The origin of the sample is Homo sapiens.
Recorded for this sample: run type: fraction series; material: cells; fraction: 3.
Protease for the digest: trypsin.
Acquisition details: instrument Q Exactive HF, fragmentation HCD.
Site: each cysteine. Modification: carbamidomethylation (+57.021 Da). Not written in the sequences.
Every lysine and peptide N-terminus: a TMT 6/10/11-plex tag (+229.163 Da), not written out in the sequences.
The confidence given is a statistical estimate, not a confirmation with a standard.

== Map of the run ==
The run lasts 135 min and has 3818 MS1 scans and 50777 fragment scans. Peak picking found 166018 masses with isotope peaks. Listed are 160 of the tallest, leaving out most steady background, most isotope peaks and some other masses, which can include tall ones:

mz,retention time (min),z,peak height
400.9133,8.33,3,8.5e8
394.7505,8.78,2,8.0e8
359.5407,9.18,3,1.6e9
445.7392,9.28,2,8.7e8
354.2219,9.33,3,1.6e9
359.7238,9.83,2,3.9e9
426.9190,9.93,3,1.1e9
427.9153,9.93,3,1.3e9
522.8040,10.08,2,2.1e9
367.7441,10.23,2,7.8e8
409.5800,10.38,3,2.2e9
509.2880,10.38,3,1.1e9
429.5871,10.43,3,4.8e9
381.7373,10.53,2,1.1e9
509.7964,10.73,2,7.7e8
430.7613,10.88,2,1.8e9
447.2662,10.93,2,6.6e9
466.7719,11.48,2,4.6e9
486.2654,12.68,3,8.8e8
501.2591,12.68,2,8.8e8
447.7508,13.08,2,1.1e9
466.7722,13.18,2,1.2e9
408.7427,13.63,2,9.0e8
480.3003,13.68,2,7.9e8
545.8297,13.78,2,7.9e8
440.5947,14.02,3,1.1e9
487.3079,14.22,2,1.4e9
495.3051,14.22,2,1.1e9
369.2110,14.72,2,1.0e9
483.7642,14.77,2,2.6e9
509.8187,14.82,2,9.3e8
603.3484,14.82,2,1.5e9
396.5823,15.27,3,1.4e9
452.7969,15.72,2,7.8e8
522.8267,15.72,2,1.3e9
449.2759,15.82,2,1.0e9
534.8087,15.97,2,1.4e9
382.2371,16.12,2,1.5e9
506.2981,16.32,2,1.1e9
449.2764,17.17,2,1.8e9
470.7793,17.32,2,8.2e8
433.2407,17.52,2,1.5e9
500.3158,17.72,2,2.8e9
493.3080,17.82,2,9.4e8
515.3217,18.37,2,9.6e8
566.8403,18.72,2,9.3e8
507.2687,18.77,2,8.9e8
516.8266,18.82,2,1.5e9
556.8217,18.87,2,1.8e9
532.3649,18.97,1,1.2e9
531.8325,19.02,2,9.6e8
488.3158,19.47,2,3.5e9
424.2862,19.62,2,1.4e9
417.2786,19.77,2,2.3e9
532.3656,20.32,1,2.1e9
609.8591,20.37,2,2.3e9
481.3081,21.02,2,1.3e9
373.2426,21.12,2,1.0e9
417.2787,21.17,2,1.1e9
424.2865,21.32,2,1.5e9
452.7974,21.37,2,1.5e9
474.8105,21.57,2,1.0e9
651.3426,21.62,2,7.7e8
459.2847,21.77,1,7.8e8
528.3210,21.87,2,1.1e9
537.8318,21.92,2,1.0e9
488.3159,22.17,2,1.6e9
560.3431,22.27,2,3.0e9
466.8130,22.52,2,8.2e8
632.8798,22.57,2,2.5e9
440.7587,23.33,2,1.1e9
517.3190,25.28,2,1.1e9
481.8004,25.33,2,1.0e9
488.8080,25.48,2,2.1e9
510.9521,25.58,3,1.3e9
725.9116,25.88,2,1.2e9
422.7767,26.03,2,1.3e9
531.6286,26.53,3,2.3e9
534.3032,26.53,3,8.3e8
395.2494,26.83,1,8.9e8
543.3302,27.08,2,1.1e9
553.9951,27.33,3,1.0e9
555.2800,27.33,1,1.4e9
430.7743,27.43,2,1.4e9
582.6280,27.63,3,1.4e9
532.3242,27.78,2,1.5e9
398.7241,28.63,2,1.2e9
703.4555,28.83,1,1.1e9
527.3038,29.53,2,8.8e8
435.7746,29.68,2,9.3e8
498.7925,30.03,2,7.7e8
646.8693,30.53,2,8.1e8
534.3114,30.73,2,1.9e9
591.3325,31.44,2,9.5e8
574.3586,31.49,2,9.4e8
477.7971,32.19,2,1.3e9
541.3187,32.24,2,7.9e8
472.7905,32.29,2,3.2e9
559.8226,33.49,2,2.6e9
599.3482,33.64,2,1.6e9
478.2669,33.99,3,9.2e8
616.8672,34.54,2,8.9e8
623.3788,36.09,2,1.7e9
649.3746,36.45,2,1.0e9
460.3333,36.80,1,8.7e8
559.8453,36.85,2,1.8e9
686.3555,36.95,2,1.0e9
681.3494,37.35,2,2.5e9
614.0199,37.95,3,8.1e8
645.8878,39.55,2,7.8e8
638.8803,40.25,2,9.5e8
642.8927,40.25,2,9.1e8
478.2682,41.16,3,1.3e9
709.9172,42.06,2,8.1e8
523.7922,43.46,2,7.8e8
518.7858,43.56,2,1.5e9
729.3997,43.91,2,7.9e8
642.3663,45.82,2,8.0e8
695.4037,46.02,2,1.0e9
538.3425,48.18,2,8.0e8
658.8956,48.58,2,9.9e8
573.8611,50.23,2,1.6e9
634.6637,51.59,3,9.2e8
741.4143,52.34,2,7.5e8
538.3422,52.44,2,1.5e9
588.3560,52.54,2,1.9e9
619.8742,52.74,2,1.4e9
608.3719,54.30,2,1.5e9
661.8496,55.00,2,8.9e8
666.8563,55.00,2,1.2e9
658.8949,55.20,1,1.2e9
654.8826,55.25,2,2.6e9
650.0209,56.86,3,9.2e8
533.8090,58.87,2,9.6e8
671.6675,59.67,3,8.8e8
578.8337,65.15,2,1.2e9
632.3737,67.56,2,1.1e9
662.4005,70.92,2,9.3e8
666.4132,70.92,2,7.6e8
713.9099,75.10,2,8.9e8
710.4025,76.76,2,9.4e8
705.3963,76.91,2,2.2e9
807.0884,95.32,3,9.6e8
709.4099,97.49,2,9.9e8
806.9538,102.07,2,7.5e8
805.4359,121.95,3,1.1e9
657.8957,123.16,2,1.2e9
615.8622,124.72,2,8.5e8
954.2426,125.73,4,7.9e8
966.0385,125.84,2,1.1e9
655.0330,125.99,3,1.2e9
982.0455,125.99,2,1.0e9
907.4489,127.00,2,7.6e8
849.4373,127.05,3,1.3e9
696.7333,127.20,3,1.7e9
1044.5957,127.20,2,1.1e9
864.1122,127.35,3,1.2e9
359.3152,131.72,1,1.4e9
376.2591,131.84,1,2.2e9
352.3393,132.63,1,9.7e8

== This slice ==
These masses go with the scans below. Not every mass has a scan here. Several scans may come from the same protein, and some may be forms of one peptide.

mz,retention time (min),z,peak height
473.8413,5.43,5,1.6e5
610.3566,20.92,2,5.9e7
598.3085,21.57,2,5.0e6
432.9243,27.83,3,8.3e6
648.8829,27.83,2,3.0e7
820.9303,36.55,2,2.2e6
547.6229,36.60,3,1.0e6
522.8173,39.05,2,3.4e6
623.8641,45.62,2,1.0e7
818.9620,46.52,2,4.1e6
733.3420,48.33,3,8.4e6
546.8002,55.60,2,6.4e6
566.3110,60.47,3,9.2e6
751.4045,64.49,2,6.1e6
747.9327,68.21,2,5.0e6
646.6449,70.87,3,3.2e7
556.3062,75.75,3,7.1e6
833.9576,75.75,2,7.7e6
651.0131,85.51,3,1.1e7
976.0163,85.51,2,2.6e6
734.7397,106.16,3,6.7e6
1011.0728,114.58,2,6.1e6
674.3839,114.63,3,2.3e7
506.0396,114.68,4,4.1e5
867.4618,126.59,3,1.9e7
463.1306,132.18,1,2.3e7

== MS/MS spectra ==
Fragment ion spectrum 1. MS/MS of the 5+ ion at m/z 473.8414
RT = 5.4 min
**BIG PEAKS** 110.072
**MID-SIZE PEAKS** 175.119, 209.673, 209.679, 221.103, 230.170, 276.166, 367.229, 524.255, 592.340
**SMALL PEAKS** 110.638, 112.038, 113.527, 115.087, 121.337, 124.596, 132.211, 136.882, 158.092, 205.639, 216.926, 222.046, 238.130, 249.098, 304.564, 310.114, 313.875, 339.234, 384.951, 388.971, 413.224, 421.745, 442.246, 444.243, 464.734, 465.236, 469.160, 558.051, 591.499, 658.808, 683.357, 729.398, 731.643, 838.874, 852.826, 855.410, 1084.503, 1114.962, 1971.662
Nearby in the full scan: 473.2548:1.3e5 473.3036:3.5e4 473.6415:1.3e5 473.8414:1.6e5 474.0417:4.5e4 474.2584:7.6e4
Leading candidate: HPQHLHQQHHGDAAQHTR at M+1, probability 98%
From: Dual E2 ubiquitin-conjugating enzyme/E3 ubiquitin-protein ligase BIRC6 (BIRC6, Q9NR09)
Marked peaks: Imm-H at 110.072, y1-NH3 at 158.092, y1 at 175.119, cleaved tag at 230.170, y2 at 276.166, int. HGD at 310.114, a1 at 339.234, b1 at 367.229, y3 at 413.224, b5²⁺ at 421.745, y4-NH3 at 524.255, b3 at 592.340, y6 at 683.357, b4 at 729.398, y8 at 855.410

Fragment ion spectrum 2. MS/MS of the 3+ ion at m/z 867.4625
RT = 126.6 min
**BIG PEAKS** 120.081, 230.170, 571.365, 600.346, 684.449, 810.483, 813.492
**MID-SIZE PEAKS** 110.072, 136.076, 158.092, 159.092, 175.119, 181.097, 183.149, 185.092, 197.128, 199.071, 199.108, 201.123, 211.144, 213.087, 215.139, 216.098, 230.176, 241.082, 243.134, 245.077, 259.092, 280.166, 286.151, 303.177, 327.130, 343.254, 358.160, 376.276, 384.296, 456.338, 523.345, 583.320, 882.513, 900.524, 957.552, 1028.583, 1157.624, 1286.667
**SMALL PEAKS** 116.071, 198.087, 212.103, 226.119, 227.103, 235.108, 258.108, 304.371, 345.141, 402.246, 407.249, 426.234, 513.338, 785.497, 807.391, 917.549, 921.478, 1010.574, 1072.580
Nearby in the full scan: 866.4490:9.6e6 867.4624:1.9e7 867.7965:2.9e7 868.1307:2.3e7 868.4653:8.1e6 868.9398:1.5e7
Leading candidate: LLDIESQEELEDFPLPTVQR, probability 99%
From: Epidermal growth factor receptor kinase substrate 8-like protein 2 (EPS8L2, Q9H6S3)
Marked peaks: Imm-F at 120.081, y1-NH3 at 158.092, y1 at 175.119, int. PT-H2O at 181.097, int. PL-CO at 183.149, int. SQ-H2O at 198.087, int. PT at 199.108, int. TV at 201.123, int. PL at 211.144, int. IE-CO at 215.139, int. SQ at 216.098, cleaved tag at 230.170, int. EE-H2O at 241.082, int. IE at 243.134, int. ED at 245.077, int. QE at 258.108, int. EE at 259.092, y2-NH3 at 286.151, y2 at 303.177, int. ESQ-H2O at 327.130, b1 at 343.254, int. ESQ at 345.141, int. DIE at 358.160, y3 at 402.246, int. PTVQ at 426.234, b2 at 456.338, b3 at 571.365, y5-NH3 at 583.320, y5 at 600.346, b4 at 684.449, a5 at 785.497, y7 at 810.483, b5 at 813.492, b6-H2O at 882.513, b6 at 900.524, y8 at 957.552, b7-H2O at 1010.574, b7 at 1028.583, y9 at 1072.580, b8 at 1157.624, b9 at 1286.667

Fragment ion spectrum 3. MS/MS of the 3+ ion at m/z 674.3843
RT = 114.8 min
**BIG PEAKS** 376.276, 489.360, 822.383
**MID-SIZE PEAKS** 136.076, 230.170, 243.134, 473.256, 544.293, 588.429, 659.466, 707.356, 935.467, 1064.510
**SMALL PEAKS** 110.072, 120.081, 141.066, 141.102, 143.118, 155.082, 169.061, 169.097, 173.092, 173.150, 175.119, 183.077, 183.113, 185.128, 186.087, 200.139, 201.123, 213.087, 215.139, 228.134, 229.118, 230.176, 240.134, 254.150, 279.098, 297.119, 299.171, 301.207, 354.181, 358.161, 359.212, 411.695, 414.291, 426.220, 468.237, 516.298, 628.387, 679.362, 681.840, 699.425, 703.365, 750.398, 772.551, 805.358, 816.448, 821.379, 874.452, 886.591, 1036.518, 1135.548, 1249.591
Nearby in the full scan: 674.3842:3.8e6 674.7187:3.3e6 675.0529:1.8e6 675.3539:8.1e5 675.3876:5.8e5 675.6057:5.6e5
Leading candidate: ENAYDLEANLAVLK, probability 99%
From: Eukaryotic translation initiation factor 3 subunit K (EIF3K, Q9UBQ5)
Marked peaks: Imm-Y at 136.076, int. LA at 185.128, int. NA at 186.087, int. NL-CO at 200.139, int. DL-CO at 201.123, int. LE-CO at 215.139, int. NL at 228.134, int. DL at 229.118, cleaved tag at 230.170, int. LE at 243.134, int. YD at 279.098, int. ANL at 299.171, int. DLE at 358.161, b1 at 359.212, y1 at 376.276, b2 at 473.256, y2 at 489.360, a3 at 516.298, b3 at 544.293, y3 at 588.429, y4 at 659.466, a4 at 679.362, b4 at 707.356, y5 at 772.551, b5-NH3 at 805.358, b5 at 822.383, y6 at 886.591, b6 at 935.467, a7 at 1036.518, b7 at 1064.510, b8 at 1135.548, b9 at 1249.591

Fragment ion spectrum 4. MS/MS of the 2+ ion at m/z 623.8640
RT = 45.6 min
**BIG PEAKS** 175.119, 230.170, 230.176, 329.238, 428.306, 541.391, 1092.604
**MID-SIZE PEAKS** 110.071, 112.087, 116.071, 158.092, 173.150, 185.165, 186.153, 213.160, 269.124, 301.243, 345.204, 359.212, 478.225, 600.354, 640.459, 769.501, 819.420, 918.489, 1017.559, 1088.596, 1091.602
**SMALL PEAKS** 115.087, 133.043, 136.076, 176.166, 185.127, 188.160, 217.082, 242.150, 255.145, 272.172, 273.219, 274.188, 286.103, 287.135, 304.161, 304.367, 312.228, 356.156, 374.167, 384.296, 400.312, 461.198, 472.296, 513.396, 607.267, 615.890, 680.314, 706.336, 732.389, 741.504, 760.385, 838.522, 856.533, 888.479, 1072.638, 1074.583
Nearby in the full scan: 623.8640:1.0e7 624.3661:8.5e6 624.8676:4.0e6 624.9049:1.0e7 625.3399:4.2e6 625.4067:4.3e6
Leading candidate: VVLVESSER, probability 99%
From: Protoporphyrinogen oxidase (PPOX, P50336)
Marked peaks: Imm-R-NH3 at 112.087, y1-NH3 at 158.092, y1 at 175.119, int. VL-CO at 185.165, int. VL at 213.160, int. ES at 217.082, cleaved tag at 230.170, y2-NH3 at 287.135, a1 at 301.243, y2 at 304.161, int. VLV at 312.228, b1 at 329.238, y3-NH3 at 374.167, a2 at 400.312, b2 at 428.306, y4-NH3 at 461.198, y4 at 478.225, a3 at 513.396, b3 at 541.391, y5 at 607.267, b4 at 640.459, y6 at 706.336, a5 at 741.504, b5 at 769.501, y7 at 819.420, b6-H2O at 838.522, b6 at 856.533, y8 at 918.489

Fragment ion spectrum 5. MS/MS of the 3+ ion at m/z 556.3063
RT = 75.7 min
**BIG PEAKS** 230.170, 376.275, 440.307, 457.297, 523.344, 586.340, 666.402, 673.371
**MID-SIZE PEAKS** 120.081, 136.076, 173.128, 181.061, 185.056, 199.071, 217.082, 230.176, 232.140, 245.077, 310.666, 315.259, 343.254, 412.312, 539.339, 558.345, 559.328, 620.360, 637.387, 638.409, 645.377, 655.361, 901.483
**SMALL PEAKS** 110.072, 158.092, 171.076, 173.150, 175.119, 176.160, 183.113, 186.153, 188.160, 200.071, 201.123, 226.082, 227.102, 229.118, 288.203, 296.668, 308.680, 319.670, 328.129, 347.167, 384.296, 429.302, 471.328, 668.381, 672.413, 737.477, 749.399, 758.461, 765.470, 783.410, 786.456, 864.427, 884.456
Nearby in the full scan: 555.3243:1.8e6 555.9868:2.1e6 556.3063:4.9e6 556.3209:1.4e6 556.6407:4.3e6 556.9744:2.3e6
Leading candidate: LNESLDENFK, probability 99%
From: BAR/IMD domain-containing adapter protein 2-like 1 (BAIAP2L1, Q9UHR4)
Marked peaks: Imm-F at 120.081, int. SL-CO at 173.128, int. SL-H2O at 183.113, int. ES-H2O at 199.071, int. SL at 201.123, int. ES at 217.082, int. LD at 229.118, cleaved tag at 230.170, int. DE at 245.077, a1 at 315.259, b1 at 343.254, y1 at 376.275, a2 at 429.302, b2 at 457.297, y2 at 523.344, a3 at 558.345, b3 at 586.340, y3-NH3 at 620.360, y3 at 637.387, a4 at 645.377, b4-H2O at 655.361, b4 at 673.371, y4-NH3 at 749.399, a5 at 758.461, b5 at 786.456, y5-NH3 at 864.427, b6-NH3 at 884.456, b6 at 901.483

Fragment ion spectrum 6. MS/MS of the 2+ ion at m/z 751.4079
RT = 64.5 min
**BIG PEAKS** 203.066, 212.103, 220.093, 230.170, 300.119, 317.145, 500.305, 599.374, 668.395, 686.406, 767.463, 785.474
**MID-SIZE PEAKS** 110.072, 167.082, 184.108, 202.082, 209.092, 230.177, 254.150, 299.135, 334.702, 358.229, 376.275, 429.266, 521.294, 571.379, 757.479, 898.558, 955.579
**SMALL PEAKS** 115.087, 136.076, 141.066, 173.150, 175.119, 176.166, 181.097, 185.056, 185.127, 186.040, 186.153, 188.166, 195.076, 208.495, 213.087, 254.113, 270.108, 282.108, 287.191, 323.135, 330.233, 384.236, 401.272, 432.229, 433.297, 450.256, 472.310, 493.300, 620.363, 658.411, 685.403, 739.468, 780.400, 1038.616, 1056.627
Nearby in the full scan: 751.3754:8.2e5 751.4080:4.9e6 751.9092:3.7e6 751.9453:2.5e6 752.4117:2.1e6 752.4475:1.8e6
Leading candidate: QAAVSVLGTEPNS, probability 99%
From: Protoporphyrinogen oxidase (PPOX, P50336)
Marked peaks: int. PN-CO at 184.108, y2-H2O at 202.082, y2-NH3 at 203.066, int. PN at 212.103, y2 at 220.093, cleaved tag at 230.170, y3-H2O at 299.135, y3-NH3 at 300.119, y3 at 317.145, a1 at 330.233, b1 at 358.229, a2 at 401.272, b2 at 429.266, a3 at 472.310, b3 at 500.305, a4 at 571.379, b4 at 599.374, a5 at 658.411, b5-H2O at 668.395, b5 at 686.406, a6 at 757.479, b6-H2O at 767.463, b6 at 785.474, b7 at 898.558, b8 at 955.579, b9-H2O at 1038.616, b9 at 1056.627

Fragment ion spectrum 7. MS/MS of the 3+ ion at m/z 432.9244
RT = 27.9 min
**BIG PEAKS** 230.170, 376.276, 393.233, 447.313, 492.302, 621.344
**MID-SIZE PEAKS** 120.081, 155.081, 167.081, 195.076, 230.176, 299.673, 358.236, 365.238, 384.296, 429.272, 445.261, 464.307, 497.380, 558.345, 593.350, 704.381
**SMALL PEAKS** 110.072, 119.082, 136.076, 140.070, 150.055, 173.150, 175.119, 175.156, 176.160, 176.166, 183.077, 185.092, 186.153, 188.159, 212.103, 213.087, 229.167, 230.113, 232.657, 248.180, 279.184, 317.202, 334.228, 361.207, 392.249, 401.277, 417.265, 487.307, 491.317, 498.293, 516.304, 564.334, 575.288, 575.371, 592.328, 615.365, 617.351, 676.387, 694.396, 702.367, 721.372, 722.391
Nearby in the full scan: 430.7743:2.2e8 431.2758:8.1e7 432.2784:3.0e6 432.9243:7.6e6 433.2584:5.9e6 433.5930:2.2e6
Leading candidate: YVETQAK, probability 99%
From: Eukaryotic translation initiation factor 3 subunit K (EIF3K, Q9UBQ5)
Marked peaks: Imm-Y at 136.076, int. TQ-H2O at 212.103, int. TQ at 230.113, cleaved tag at 230.170, a1 at 365.238, y1 at 376.276, b1 at 393.233, y2 at 447.313, a2 at 464.307, b2 at 492.302, y3-NH3 at 558.345, y3 at 575.371, a3 at 593.350, b3 at 621.344, a4 at 694.396, b4-H2O at 704.381, b4 at 722.391

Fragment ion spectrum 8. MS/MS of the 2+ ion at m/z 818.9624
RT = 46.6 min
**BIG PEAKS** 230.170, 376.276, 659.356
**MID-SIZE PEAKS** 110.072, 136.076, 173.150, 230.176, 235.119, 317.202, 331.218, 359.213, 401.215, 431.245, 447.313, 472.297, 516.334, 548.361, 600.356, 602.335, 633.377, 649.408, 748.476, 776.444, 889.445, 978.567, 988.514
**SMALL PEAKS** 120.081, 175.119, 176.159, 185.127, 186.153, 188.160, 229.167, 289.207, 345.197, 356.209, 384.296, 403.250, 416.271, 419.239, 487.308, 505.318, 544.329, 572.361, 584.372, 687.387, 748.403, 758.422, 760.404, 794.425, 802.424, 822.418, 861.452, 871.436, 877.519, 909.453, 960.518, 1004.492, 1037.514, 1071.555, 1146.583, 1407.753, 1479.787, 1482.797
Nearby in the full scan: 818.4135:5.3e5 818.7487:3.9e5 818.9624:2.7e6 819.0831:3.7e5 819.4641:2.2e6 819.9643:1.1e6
Leading candidate: SNLDTEVTTAK, probability 99%
From: Dual E2 ubiquitin-conjugating enzyme/E3 ubiquitin-protein ligase BIRC6 (BIRC6, Q9NR09)
Marked peaks: cleaved tag at 230.170, a1 at 289.207, b1 at 317.202, y1 at 376.276, a2 at 403.250, b2 at 431.245, y2 at 447.313, a3 at 516.334, b3 at 544.329, y3 at 548.361, y4 at 649.408, b4 at 659.356, y5 at 748.476, b5 at 760.404, a6 at 861.452, b6-H2O at 871.436, y6 at 877.519, b6 at 889.445, a7 at 960.518, y7 at 978.567, b7 at 988.514, b8-H2O at 1071.555
Probable second peptide in the scan: ELQSMADQEK (2+, m/z 818.94): b2 at 472.297, y2 at 505.318, b3 at 600.356, y3 at 633.377, b4 at 687.387, y4 at 748.403, b7 at 1004.492, y7 at 1037.514

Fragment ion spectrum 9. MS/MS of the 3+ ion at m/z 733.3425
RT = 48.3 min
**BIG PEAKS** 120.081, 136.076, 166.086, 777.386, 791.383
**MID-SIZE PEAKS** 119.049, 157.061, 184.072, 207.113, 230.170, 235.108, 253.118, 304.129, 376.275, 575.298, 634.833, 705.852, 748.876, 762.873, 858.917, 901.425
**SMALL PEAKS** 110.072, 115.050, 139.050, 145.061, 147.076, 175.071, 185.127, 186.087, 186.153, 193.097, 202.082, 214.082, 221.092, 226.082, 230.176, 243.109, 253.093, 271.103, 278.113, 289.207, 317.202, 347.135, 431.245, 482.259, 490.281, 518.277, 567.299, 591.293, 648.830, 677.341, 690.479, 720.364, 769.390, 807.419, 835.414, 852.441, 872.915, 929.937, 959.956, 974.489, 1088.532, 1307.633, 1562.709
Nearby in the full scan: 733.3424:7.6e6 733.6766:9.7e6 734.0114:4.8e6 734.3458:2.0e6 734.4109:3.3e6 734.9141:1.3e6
Leading candidate: SNSGPYR[Dimethyl]GGYGGGGGYGGSSF, probability 75%
From: Heterogeneous nuclear ribonucleoprotein A0 (HNRNPA0, Q13151), if the peptide is right
Marked peaks: int. GG at 115.050, Imm-F at 120.081, Imm-Y at 136.076, int. SG at 145.061, int. SS-CO at 147.076, int. SS-H2O at 157.061, y1 at 166.086, int. SS at 175.071, int. NS-H2O at 184.072, int. GY-CO at 193.097, int. NS at 202.082, int. GY at 221.092, cleaved tag at 230.170, y2-H2O at 235.108, y2 at 253.118, int. GGY at 278.113, a1 at 289.207, b1 at 317.202, b2 at 431.245, a3 at 490.281, b3 at 518.277, b9²⁺ at 567.299, b4 at 575.298, b10²⁺ at 648.830, b11²⁺ at 677.341, b12²⁺ at 705.852, b14²⁺ at 762.873, b15²⁺ at 791.383, a6 at 807.419, b6 at 835.414, b16²⁺ at 872.915, b17²⁺ at 901.425, b18²⁺ at 929.937

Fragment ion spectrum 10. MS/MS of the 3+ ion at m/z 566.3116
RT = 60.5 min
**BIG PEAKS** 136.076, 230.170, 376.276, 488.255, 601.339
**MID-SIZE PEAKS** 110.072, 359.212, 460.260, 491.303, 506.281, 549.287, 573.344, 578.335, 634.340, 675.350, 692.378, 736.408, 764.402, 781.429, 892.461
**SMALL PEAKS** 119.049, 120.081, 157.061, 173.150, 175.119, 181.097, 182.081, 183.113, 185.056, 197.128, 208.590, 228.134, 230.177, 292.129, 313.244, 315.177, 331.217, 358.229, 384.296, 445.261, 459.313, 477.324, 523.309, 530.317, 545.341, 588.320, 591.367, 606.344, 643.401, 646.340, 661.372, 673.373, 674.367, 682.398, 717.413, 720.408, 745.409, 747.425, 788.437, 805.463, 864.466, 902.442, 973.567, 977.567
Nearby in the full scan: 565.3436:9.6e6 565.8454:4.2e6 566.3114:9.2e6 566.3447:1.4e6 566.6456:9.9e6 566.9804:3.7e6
Leading candidate: EEIYQLNSDK, probability 99%
From: Alpha-methylacyl-CoA racemase (AMACR, Q9UHK6)
Marked peaks: Imm-Y at 136.076, int. LN at 228.134, cleaved tag at 230.170, int. YQ at 292.129, a1 at 331.217, b1 at 359.212, y1 at 376.276, a2 at 460.260, b2 at 488.255, y2 at 491.303, a3 at 573.344, y3 at 578.335, b3 at 601.339, y4-H2O at 674.367, y4-NH3 at 675.350, y4 at 692.378, a4 at 736.408, b4 at 764.402, y5-NH3 at 788.437, y5 at 805.463, a5 at 864.466, b5 at 892.461

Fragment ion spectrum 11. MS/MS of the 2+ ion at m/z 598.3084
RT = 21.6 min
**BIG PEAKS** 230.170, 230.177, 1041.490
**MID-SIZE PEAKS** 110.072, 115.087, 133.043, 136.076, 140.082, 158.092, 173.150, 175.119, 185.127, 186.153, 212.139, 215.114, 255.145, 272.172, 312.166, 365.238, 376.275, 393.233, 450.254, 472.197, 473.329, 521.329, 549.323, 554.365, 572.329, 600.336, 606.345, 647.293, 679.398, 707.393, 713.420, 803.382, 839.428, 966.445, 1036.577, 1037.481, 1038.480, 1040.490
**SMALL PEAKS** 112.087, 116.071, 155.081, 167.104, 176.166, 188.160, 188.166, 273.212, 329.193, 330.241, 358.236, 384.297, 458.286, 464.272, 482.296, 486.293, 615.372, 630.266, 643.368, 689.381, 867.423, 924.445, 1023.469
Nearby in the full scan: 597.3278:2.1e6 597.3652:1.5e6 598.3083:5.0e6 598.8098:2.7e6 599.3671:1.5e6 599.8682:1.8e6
Leading candidate: YGVGTCGPR, probability 99%
From: Serine palmitoyltransferase 1 (SPTLC1, O15269)
Marked peaks: Imm-R-NH3 at 112.087, Imm-C(cam) at 133.043, Imm-Y at 136.076, y1-NH3 at 158.092, y1 at 175.119, cleaved tag at 230.170, y2-NH3 at 255.145, y2 at 272.172, y3-NH3 at 312.166, y3 at 329.193, a1 at 365.238, b1 at 393.233, b2 at 450.254, y4-NH3 at 472.197, a3 at 521.329, b3 at 549.323, b4 at 606.345, y6-NH3 at 630.266, y6 at 647.293, a5 at 679.398, b5-H2O at 689.381, b5 at 707.393, y8 at 803.382, a6 at 839.428, b6 at 867.423, b7 at 924.445

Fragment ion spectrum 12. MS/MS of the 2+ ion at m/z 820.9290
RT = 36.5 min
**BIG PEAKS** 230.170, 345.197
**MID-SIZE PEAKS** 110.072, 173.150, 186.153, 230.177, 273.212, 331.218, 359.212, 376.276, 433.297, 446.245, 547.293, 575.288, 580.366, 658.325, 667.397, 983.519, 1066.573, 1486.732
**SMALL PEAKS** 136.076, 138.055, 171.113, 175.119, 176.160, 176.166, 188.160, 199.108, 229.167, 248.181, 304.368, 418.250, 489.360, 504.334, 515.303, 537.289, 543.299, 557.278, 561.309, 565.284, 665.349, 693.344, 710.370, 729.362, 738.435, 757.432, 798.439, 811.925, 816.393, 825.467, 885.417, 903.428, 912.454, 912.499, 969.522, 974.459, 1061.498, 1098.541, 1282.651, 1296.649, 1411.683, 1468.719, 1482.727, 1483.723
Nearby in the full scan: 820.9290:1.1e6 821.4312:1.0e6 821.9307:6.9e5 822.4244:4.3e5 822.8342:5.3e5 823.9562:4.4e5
Leading candidate: ESEPGSSASFGK, probability 99%
From: mRNA-capping enzyme (RNGTT, O60942)
Marked peaks: cleaved tag at 230.170, a1 at 331.218, b1 at 359.212, y1 at 376.276, a2 at 418.250, y2 at 433.297, b2 at 446.245, a3 at 547.293, b3-H2O at 557.278, b3 at 575.288, y3 at 580.366, y4 at 667.397, b5 at 729.362, y5 at 738.435, p-H2O²⁺ at 811.925, b6 at 816.393, y6 at 825.467, b7-H2O at 885.417, b7 at 903.428, y7 at 912.499, y8 at 969.522, b8 at 974.459, b9 at 1061.498, y9 at 1066.573, y11 at 1282.651

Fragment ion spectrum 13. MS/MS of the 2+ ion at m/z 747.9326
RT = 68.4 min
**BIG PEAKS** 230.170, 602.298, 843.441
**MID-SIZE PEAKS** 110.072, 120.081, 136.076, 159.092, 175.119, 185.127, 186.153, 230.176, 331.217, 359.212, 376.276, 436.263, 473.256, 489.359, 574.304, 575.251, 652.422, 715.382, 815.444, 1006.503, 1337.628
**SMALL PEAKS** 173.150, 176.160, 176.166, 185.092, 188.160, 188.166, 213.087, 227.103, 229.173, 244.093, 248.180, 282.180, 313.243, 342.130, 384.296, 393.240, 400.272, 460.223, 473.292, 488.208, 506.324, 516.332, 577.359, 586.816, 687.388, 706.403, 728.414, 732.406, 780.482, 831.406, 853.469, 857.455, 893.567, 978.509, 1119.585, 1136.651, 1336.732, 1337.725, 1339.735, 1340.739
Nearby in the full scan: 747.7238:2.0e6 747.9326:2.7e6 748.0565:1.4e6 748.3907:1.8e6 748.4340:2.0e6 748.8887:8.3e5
Leading candidate: ENELQYLK, probability 99%
From: TRIO and F-actin-binding protein (TRIOBP, Q9H2D6)
Marked peaks: Imm-Y at 136.076, cleaved tag at 230.170, a1 at 331.217, b1 at 359.212, y1 at 376.276, b2 at 473.256, y2 at 489.359, a3 at 574.304, b3 at 602.298, y3 at 652.422, a4 at 687.388, b4 at 715.382, y4 at 780.482, a5 at 815.444, b5 at 843.441, y5 at 893.567, a6 at 978.509, b6 at 1006.503, b7 at 1119.585, y7 at 1136.651

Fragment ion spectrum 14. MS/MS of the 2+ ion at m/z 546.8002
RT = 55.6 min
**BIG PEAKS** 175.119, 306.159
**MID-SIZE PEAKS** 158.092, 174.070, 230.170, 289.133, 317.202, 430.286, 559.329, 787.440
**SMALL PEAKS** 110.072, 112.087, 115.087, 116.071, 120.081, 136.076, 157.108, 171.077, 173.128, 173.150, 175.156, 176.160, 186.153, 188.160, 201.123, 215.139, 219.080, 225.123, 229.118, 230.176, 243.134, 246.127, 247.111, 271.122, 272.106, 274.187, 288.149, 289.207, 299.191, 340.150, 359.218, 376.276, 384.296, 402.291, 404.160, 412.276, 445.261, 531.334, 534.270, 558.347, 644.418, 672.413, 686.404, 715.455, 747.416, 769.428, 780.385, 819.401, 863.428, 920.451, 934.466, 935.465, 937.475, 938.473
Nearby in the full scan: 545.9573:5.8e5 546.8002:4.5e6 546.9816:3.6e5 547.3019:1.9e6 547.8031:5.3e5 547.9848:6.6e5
Leading candidate: SIELDMR, probability 99%
From: Biogenesis of lysosome-related organelles complex 1 subunit 1 (BLOC1S1, P78537)
Marked peaks: Imm-R-NH3 at 112.087, y1-H2O at 157.108, y1-NH3 at 158.092, y1 at 175.119, int. LD-CO at 201.123, int. IE-CO at 215.139, int. IE-H2O at 225.123, int. LD at 229.118, cleaved tag at 230.170, int. IE at 243.134, y2-H2O at 288.149, y2-NH3 at 289.133, a1 at 289.207, y2 at 306.159, b1 at 317.202, a2 at 402.291, y3-NH3 at 404.160, b2-H2O at 412.276, b2 at 430.286, a3 at 531.334, y4 at 534.270, b3 at 559.329, a4 at 644.418, b4 at 672.413, b5-H2O at 769.428, b5 at 787.440

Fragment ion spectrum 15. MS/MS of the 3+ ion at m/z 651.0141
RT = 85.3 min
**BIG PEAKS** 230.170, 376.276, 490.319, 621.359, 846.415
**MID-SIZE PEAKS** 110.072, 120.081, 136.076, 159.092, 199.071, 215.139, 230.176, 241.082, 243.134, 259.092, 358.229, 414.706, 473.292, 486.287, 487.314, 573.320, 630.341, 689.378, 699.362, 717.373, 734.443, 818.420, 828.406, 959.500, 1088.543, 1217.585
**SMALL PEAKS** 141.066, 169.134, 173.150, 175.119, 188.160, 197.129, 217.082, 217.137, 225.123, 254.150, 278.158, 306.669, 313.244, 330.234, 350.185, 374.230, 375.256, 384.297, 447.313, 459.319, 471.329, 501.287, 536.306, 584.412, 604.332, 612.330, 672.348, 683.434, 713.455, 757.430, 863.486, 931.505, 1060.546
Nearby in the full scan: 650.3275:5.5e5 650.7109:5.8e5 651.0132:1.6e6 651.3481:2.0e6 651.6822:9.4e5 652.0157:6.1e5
Leading candidate: QQSGSELEELMNK, probability 99%
From: Epidermal growth factor receptor kinase substrate 8-like protein 2 (EPS8L2, Q9H6S3)
Marked peaks: int. SE-H2O at 199.071, int. EL-CO at 215.139, int. SE at 217.082, int. EL-H2O at 225.123, cleaved tag at 230.170, int. EE-H2O at 241.082, int. EL at 243.134, int. EE at 259.092, a1 at 330.234, b1 at 358.229, y1 at 376.276, y2-NH3 at 473.292, b2 at 486.287, y2 at 490.319, b3 at 573.320, y3-NH3 at 604.332, b4-H2O at 612.330, y3 at 621.359, b4 at 630.341, a5 at 689.378, b5-H2O at 699.362, b5 at 717.373, y4 at 734.443, a6 at 818.420, b6-H2O at 828.406, b6 at 846.415, y5 at 863.486, a7 at 931.505, b7 at 959.500, a8 at 1060.546, b8 at 1088.543, b9 at 1217.585

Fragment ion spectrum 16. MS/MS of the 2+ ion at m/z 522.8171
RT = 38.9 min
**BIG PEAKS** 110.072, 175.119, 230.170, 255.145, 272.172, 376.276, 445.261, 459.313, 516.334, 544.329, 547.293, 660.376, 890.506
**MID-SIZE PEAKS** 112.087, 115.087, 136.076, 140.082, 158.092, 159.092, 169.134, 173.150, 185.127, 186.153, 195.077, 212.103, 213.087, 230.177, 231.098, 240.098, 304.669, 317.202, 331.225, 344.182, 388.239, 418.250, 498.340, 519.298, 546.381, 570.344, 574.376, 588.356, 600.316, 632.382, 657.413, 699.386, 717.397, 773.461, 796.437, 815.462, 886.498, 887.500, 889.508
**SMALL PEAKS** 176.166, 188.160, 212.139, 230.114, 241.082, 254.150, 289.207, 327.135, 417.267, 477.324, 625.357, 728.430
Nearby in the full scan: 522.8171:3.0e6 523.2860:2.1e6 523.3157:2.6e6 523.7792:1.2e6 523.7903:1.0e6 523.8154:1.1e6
Leading candidate: STELIPR, probability 99%
From: Protein O-GlcNAcase (OGA, O60502) (or a close relative)
Marked peaks: Imm-R-NH3 at 112.087, y1-NH3 at 158.092, y1 at 175.119, cleaved tag at 230.170, y2-NH3 at 255.145, y2 at 272.172, a1 at 289.207, b1 at 317.202, int. TEL at 344.182, b2 at 418.250, y4 at 498.340, a3 at 519.298, b3 at 547.293, a4 at 632.382, b4 at 660.376, y6 at 728.430, b5 at 773.461

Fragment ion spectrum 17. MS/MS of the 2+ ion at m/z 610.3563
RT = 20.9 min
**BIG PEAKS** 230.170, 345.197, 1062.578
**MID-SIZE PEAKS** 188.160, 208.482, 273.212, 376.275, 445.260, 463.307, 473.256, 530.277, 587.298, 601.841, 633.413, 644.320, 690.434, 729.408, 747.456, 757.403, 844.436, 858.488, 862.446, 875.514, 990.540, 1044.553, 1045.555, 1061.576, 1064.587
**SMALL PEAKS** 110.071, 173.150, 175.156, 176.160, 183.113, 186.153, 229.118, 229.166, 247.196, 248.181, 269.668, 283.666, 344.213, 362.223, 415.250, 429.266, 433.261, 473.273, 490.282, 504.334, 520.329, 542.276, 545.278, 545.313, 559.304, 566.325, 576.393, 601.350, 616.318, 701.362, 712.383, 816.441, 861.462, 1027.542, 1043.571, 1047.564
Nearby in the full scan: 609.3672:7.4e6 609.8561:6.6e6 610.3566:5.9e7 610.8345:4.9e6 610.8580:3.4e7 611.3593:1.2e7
Leading candidate: DQNGLSK, probability 99%
From: Heterogeneous nuclear ribonucleoprotein A0 (HNRNPA0, Q13151)
Marked peaks: cleaved tag at 230.170, b1 at 345.197, y1 at 376.275, a2 at 445.260, y2 at 463.307, b2 at 473.256, a3 at 559.304, y3 at 576.393, b3 at 587.298, p-H2O²⁺ at 601.350, p-NH3²⁺ at 601.841, y4 at 633.413, b4 at 644.320, a5 at 729.408, y5 at 747.456, b5 at 757.403, a6 at 816.441, b6 at 844.436, y6-NH3 at 858.488, y6 at 875.514

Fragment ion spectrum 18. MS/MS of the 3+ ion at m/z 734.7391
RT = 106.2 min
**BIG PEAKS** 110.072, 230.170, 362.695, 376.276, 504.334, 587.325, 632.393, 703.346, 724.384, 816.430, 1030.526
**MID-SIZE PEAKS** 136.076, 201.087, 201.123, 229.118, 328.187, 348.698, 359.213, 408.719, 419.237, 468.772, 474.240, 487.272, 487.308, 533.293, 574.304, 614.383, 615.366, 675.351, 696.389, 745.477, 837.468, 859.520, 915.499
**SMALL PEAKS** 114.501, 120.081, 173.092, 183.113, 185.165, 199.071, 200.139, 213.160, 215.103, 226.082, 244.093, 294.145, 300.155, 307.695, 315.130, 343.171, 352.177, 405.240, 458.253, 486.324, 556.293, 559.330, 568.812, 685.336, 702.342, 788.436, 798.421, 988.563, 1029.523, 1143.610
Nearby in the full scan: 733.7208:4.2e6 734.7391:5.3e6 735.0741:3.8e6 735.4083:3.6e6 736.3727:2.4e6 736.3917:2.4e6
Leading candidate: EQSELVDLAENIQQK, probability 99%
From: Conserved oligomeric Golgi complex subunit 3 (COG3, Q96JB2)
Marked peaks: int. AE-CO at 173.092, int. LV-CO at 185.165, int. AE at 201.087, int. DL-CO at 201.123, int. LV at 213.160, int. VD at 215.103, int. EN-H2O at 226.082, int. DL at 229.118, cleaved tag at 230.170, int. EN at 244.093, int. DLA at 300.155, int. AEN at 315.130, int. LVD at 328.187, b1 at 359.213, y1 at 376.276, y2-H2O at 486.324, b2 at 487.272, y2-NH3 at 487.308, y2 at 504.334, b3-H2O at 556.293, b3 at 574.304, y3-H2O at 614.383, y3-NH3 at 615.366, y3 at 632.393, a4 at 675.351, b4-H2O at 685.336, b4 at 703.346, y4 at 745.477, a5 at 788.436, b5-H2O at 798.421, b5 at 816.430, y5 at 859.520, b6 at 915.499, y6 at 988.563, b7 at 1030.526, b8 at 1143.610

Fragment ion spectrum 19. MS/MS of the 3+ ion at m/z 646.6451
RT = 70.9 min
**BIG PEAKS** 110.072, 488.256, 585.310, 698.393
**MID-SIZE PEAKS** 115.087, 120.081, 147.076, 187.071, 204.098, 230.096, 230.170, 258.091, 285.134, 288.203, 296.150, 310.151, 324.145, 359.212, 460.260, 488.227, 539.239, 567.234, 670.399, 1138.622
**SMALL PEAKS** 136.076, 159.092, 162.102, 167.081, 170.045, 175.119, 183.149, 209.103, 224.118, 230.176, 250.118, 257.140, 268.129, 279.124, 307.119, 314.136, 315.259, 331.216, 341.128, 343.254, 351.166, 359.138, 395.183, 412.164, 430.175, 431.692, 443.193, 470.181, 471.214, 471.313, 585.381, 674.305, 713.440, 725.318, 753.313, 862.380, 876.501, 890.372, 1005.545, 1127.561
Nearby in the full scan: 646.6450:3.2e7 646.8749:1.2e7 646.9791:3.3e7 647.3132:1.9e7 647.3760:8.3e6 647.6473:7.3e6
Leading candidate: EEPIPCTAHWHFGQ, probability 99%
From: Ribosyldihydronicotinamide dehydrogenase [quinone] (NQO2, P16083)
Marked peaks: Imm-H at 110.072, Imm-F at 120.081, y1 at 147.076, Imm-W at 159.092, y2-NH3 at 187.071, y2 at 204.098, int. AH at 209.103, int. PC-CO at 230.096, cleaved tag at 230.170, int. HF-CO at 257.140, int. PC at 258.091, int. HF at 285.134, int. HW-CO at 296.150, int. TAH at 310.151, int. HW at 324.145, a1 at 331.216, int. PCT-H2O at 341.128, y3 at 351.166, int. PCT at 359.138, b1 at 359.212, int. AHW at 395.183, int. PCTA at 430.175, a2 at 460.260, int. CTAH at 470.181, int. WHF at 471.214, y4 at 488.227, b2 at 488.256, int. PCTAH at 567.234, b3 at 585.310, a4 at 670.399, y5 at 674.305, b4 at 698.393, int. PCTAHW at 753.313, b8 at 1127.561

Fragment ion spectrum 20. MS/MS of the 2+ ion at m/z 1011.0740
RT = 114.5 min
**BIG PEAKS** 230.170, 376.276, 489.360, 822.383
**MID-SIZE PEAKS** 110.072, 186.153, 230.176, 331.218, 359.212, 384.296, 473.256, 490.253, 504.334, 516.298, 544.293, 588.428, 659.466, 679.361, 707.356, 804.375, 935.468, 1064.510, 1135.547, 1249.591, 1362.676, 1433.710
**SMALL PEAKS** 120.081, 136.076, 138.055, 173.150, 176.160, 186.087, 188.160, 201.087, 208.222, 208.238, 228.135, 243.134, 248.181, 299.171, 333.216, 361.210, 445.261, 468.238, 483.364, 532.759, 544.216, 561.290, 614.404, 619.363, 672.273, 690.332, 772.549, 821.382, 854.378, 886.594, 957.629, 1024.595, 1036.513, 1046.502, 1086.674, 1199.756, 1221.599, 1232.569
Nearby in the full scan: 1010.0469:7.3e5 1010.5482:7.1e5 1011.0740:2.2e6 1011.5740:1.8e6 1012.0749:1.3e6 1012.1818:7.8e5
Same neutral mass as scan 3, at another charge and at about the same time. Recurring here: that scan's b8, b9, y1, y2, y3, y4, y5 and y6.
Leading candidate: ENAYDLEANLAVLK, probability 99%
From: Eukaryotic translation initiation factor 3 subunit K (EIF3K, Q9UBQ5)
Marked peaks: Imm-Y at 136.076, int. NA at 186.087, int. EA at 201.087, int. NL at 228.135, cleaved tag at 230.170, int. LE at 243.134, int. ANL at 299.171, a1 at 331.218, b1 at 359.212, y1 at 376.276, a2 at 445.261, b2 at 473.256, y2 at 489.360, a3 at 516.298, b3 at 544.293, y3 at 588.428, y4 at 659.466, a4 at 679.361, b4-NH3 at 690.332, b4 at 707.356, y5 at 772.549, b5-H2O at 804.375, b5 at 822.383, y6 at 886.594, b6 at 935.468, y7 at 957.629, a7 at 1036.513, b7-H2O at 1046.502, b7 at 1064.510, y8 at 1086.674, b8 at 1135.547, y9 at 1199.756, a9 at 1221.599, b9-NH3 at 1232.569, b9 at 1249.591, b10 at 1362.676, b11 at 1433.710

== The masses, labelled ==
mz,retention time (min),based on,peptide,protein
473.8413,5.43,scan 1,HPQHLHQQHHGDAAQHTR at M+1,BIRC6
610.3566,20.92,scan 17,DQNGLSK,HNRNPA0
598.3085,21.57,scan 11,YGVGTCGPR,SPTLC1
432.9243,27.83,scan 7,YVETQAK,EIF3K
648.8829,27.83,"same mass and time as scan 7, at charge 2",YVETQAK,EIF3K
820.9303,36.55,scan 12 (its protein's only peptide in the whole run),ESEPGSSASFGK,RNGTT (rests on one peptide)
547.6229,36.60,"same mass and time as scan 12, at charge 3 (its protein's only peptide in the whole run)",ESEPGSSASFGK,RNGTT (rests on one peptide)
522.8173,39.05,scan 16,STELIPR,OGA (or a close relative)
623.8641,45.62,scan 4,VVLVESSER,PPOX
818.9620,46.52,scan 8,SNLDTEVTTAK,BIRC6
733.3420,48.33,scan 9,SNSGPYR[Dimethyl]GGYGGGGGYGGSSF (uncertain),"HNRNPA0, if the peptide is right"
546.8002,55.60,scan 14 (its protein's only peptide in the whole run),SIELDMR,BLOC1S1 (rests on one peptide)
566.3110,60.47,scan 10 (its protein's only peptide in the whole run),EEIYQLNSDK,AMACR (rests on one peptide)
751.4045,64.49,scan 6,QAAVSVLGTEPNS,PPOX
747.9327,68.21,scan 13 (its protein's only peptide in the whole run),ENELQYLK,TRIOBP (rests on one peptide)
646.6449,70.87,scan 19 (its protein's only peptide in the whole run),EEPIPCTAHWHFGQ,NQO2 (rests on one peptide)
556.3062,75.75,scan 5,LNESLDENFK,BAIAP2L1
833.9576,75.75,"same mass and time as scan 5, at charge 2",LNESLDENFK,BAIAP2L1
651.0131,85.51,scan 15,QQSGSELEELMNK,EPS8L2
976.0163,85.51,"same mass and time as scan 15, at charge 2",QQSGSELEELMNK,EPS8L2
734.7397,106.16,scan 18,EQSELVDLAENIQQK,COG3
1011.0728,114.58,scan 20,ENAYDLEANLAVLK,EIF3K
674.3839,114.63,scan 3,ENAYDLEANLAVLK,EIF3K
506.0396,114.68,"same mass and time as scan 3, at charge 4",ENAYDLEANLAVLK,EIF3K
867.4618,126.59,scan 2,LLDIESQEELEDFPLPTVQR,EPS8L2
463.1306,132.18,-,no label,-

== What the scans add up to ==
- Scans 1 and 8: 2 peptides of Dual E2 ubiquitin-conjugating enzyme/E3 ubiquitin-protein ligase BIRC6 (BIRC6, Q9NR09). These scans cover residues 1058-1075 and 2301-2311 of its 4857 residues.
- Scans 2 and 15: 2 peptides of Epidermal growth factor receptor kinase substrate 8-like protein 2 (EPS8L2, Q9H6S3). These scans cover residues 103-122 and 691-703 of its 715 residues.
- Scans 3, 7 and 20: 2 peptides of Eukaryotic translation initiation factor 3 subunit K (EIF3K, Q9UBQ5). These scans cover residues 32-52 of its 218 residues.
- Scans 4 and 6: 2 peptides of Protoporphyrinogen oxidase (PPOX, P50336). These scans cover residues 30-38 and 465-477 of its 477 residues.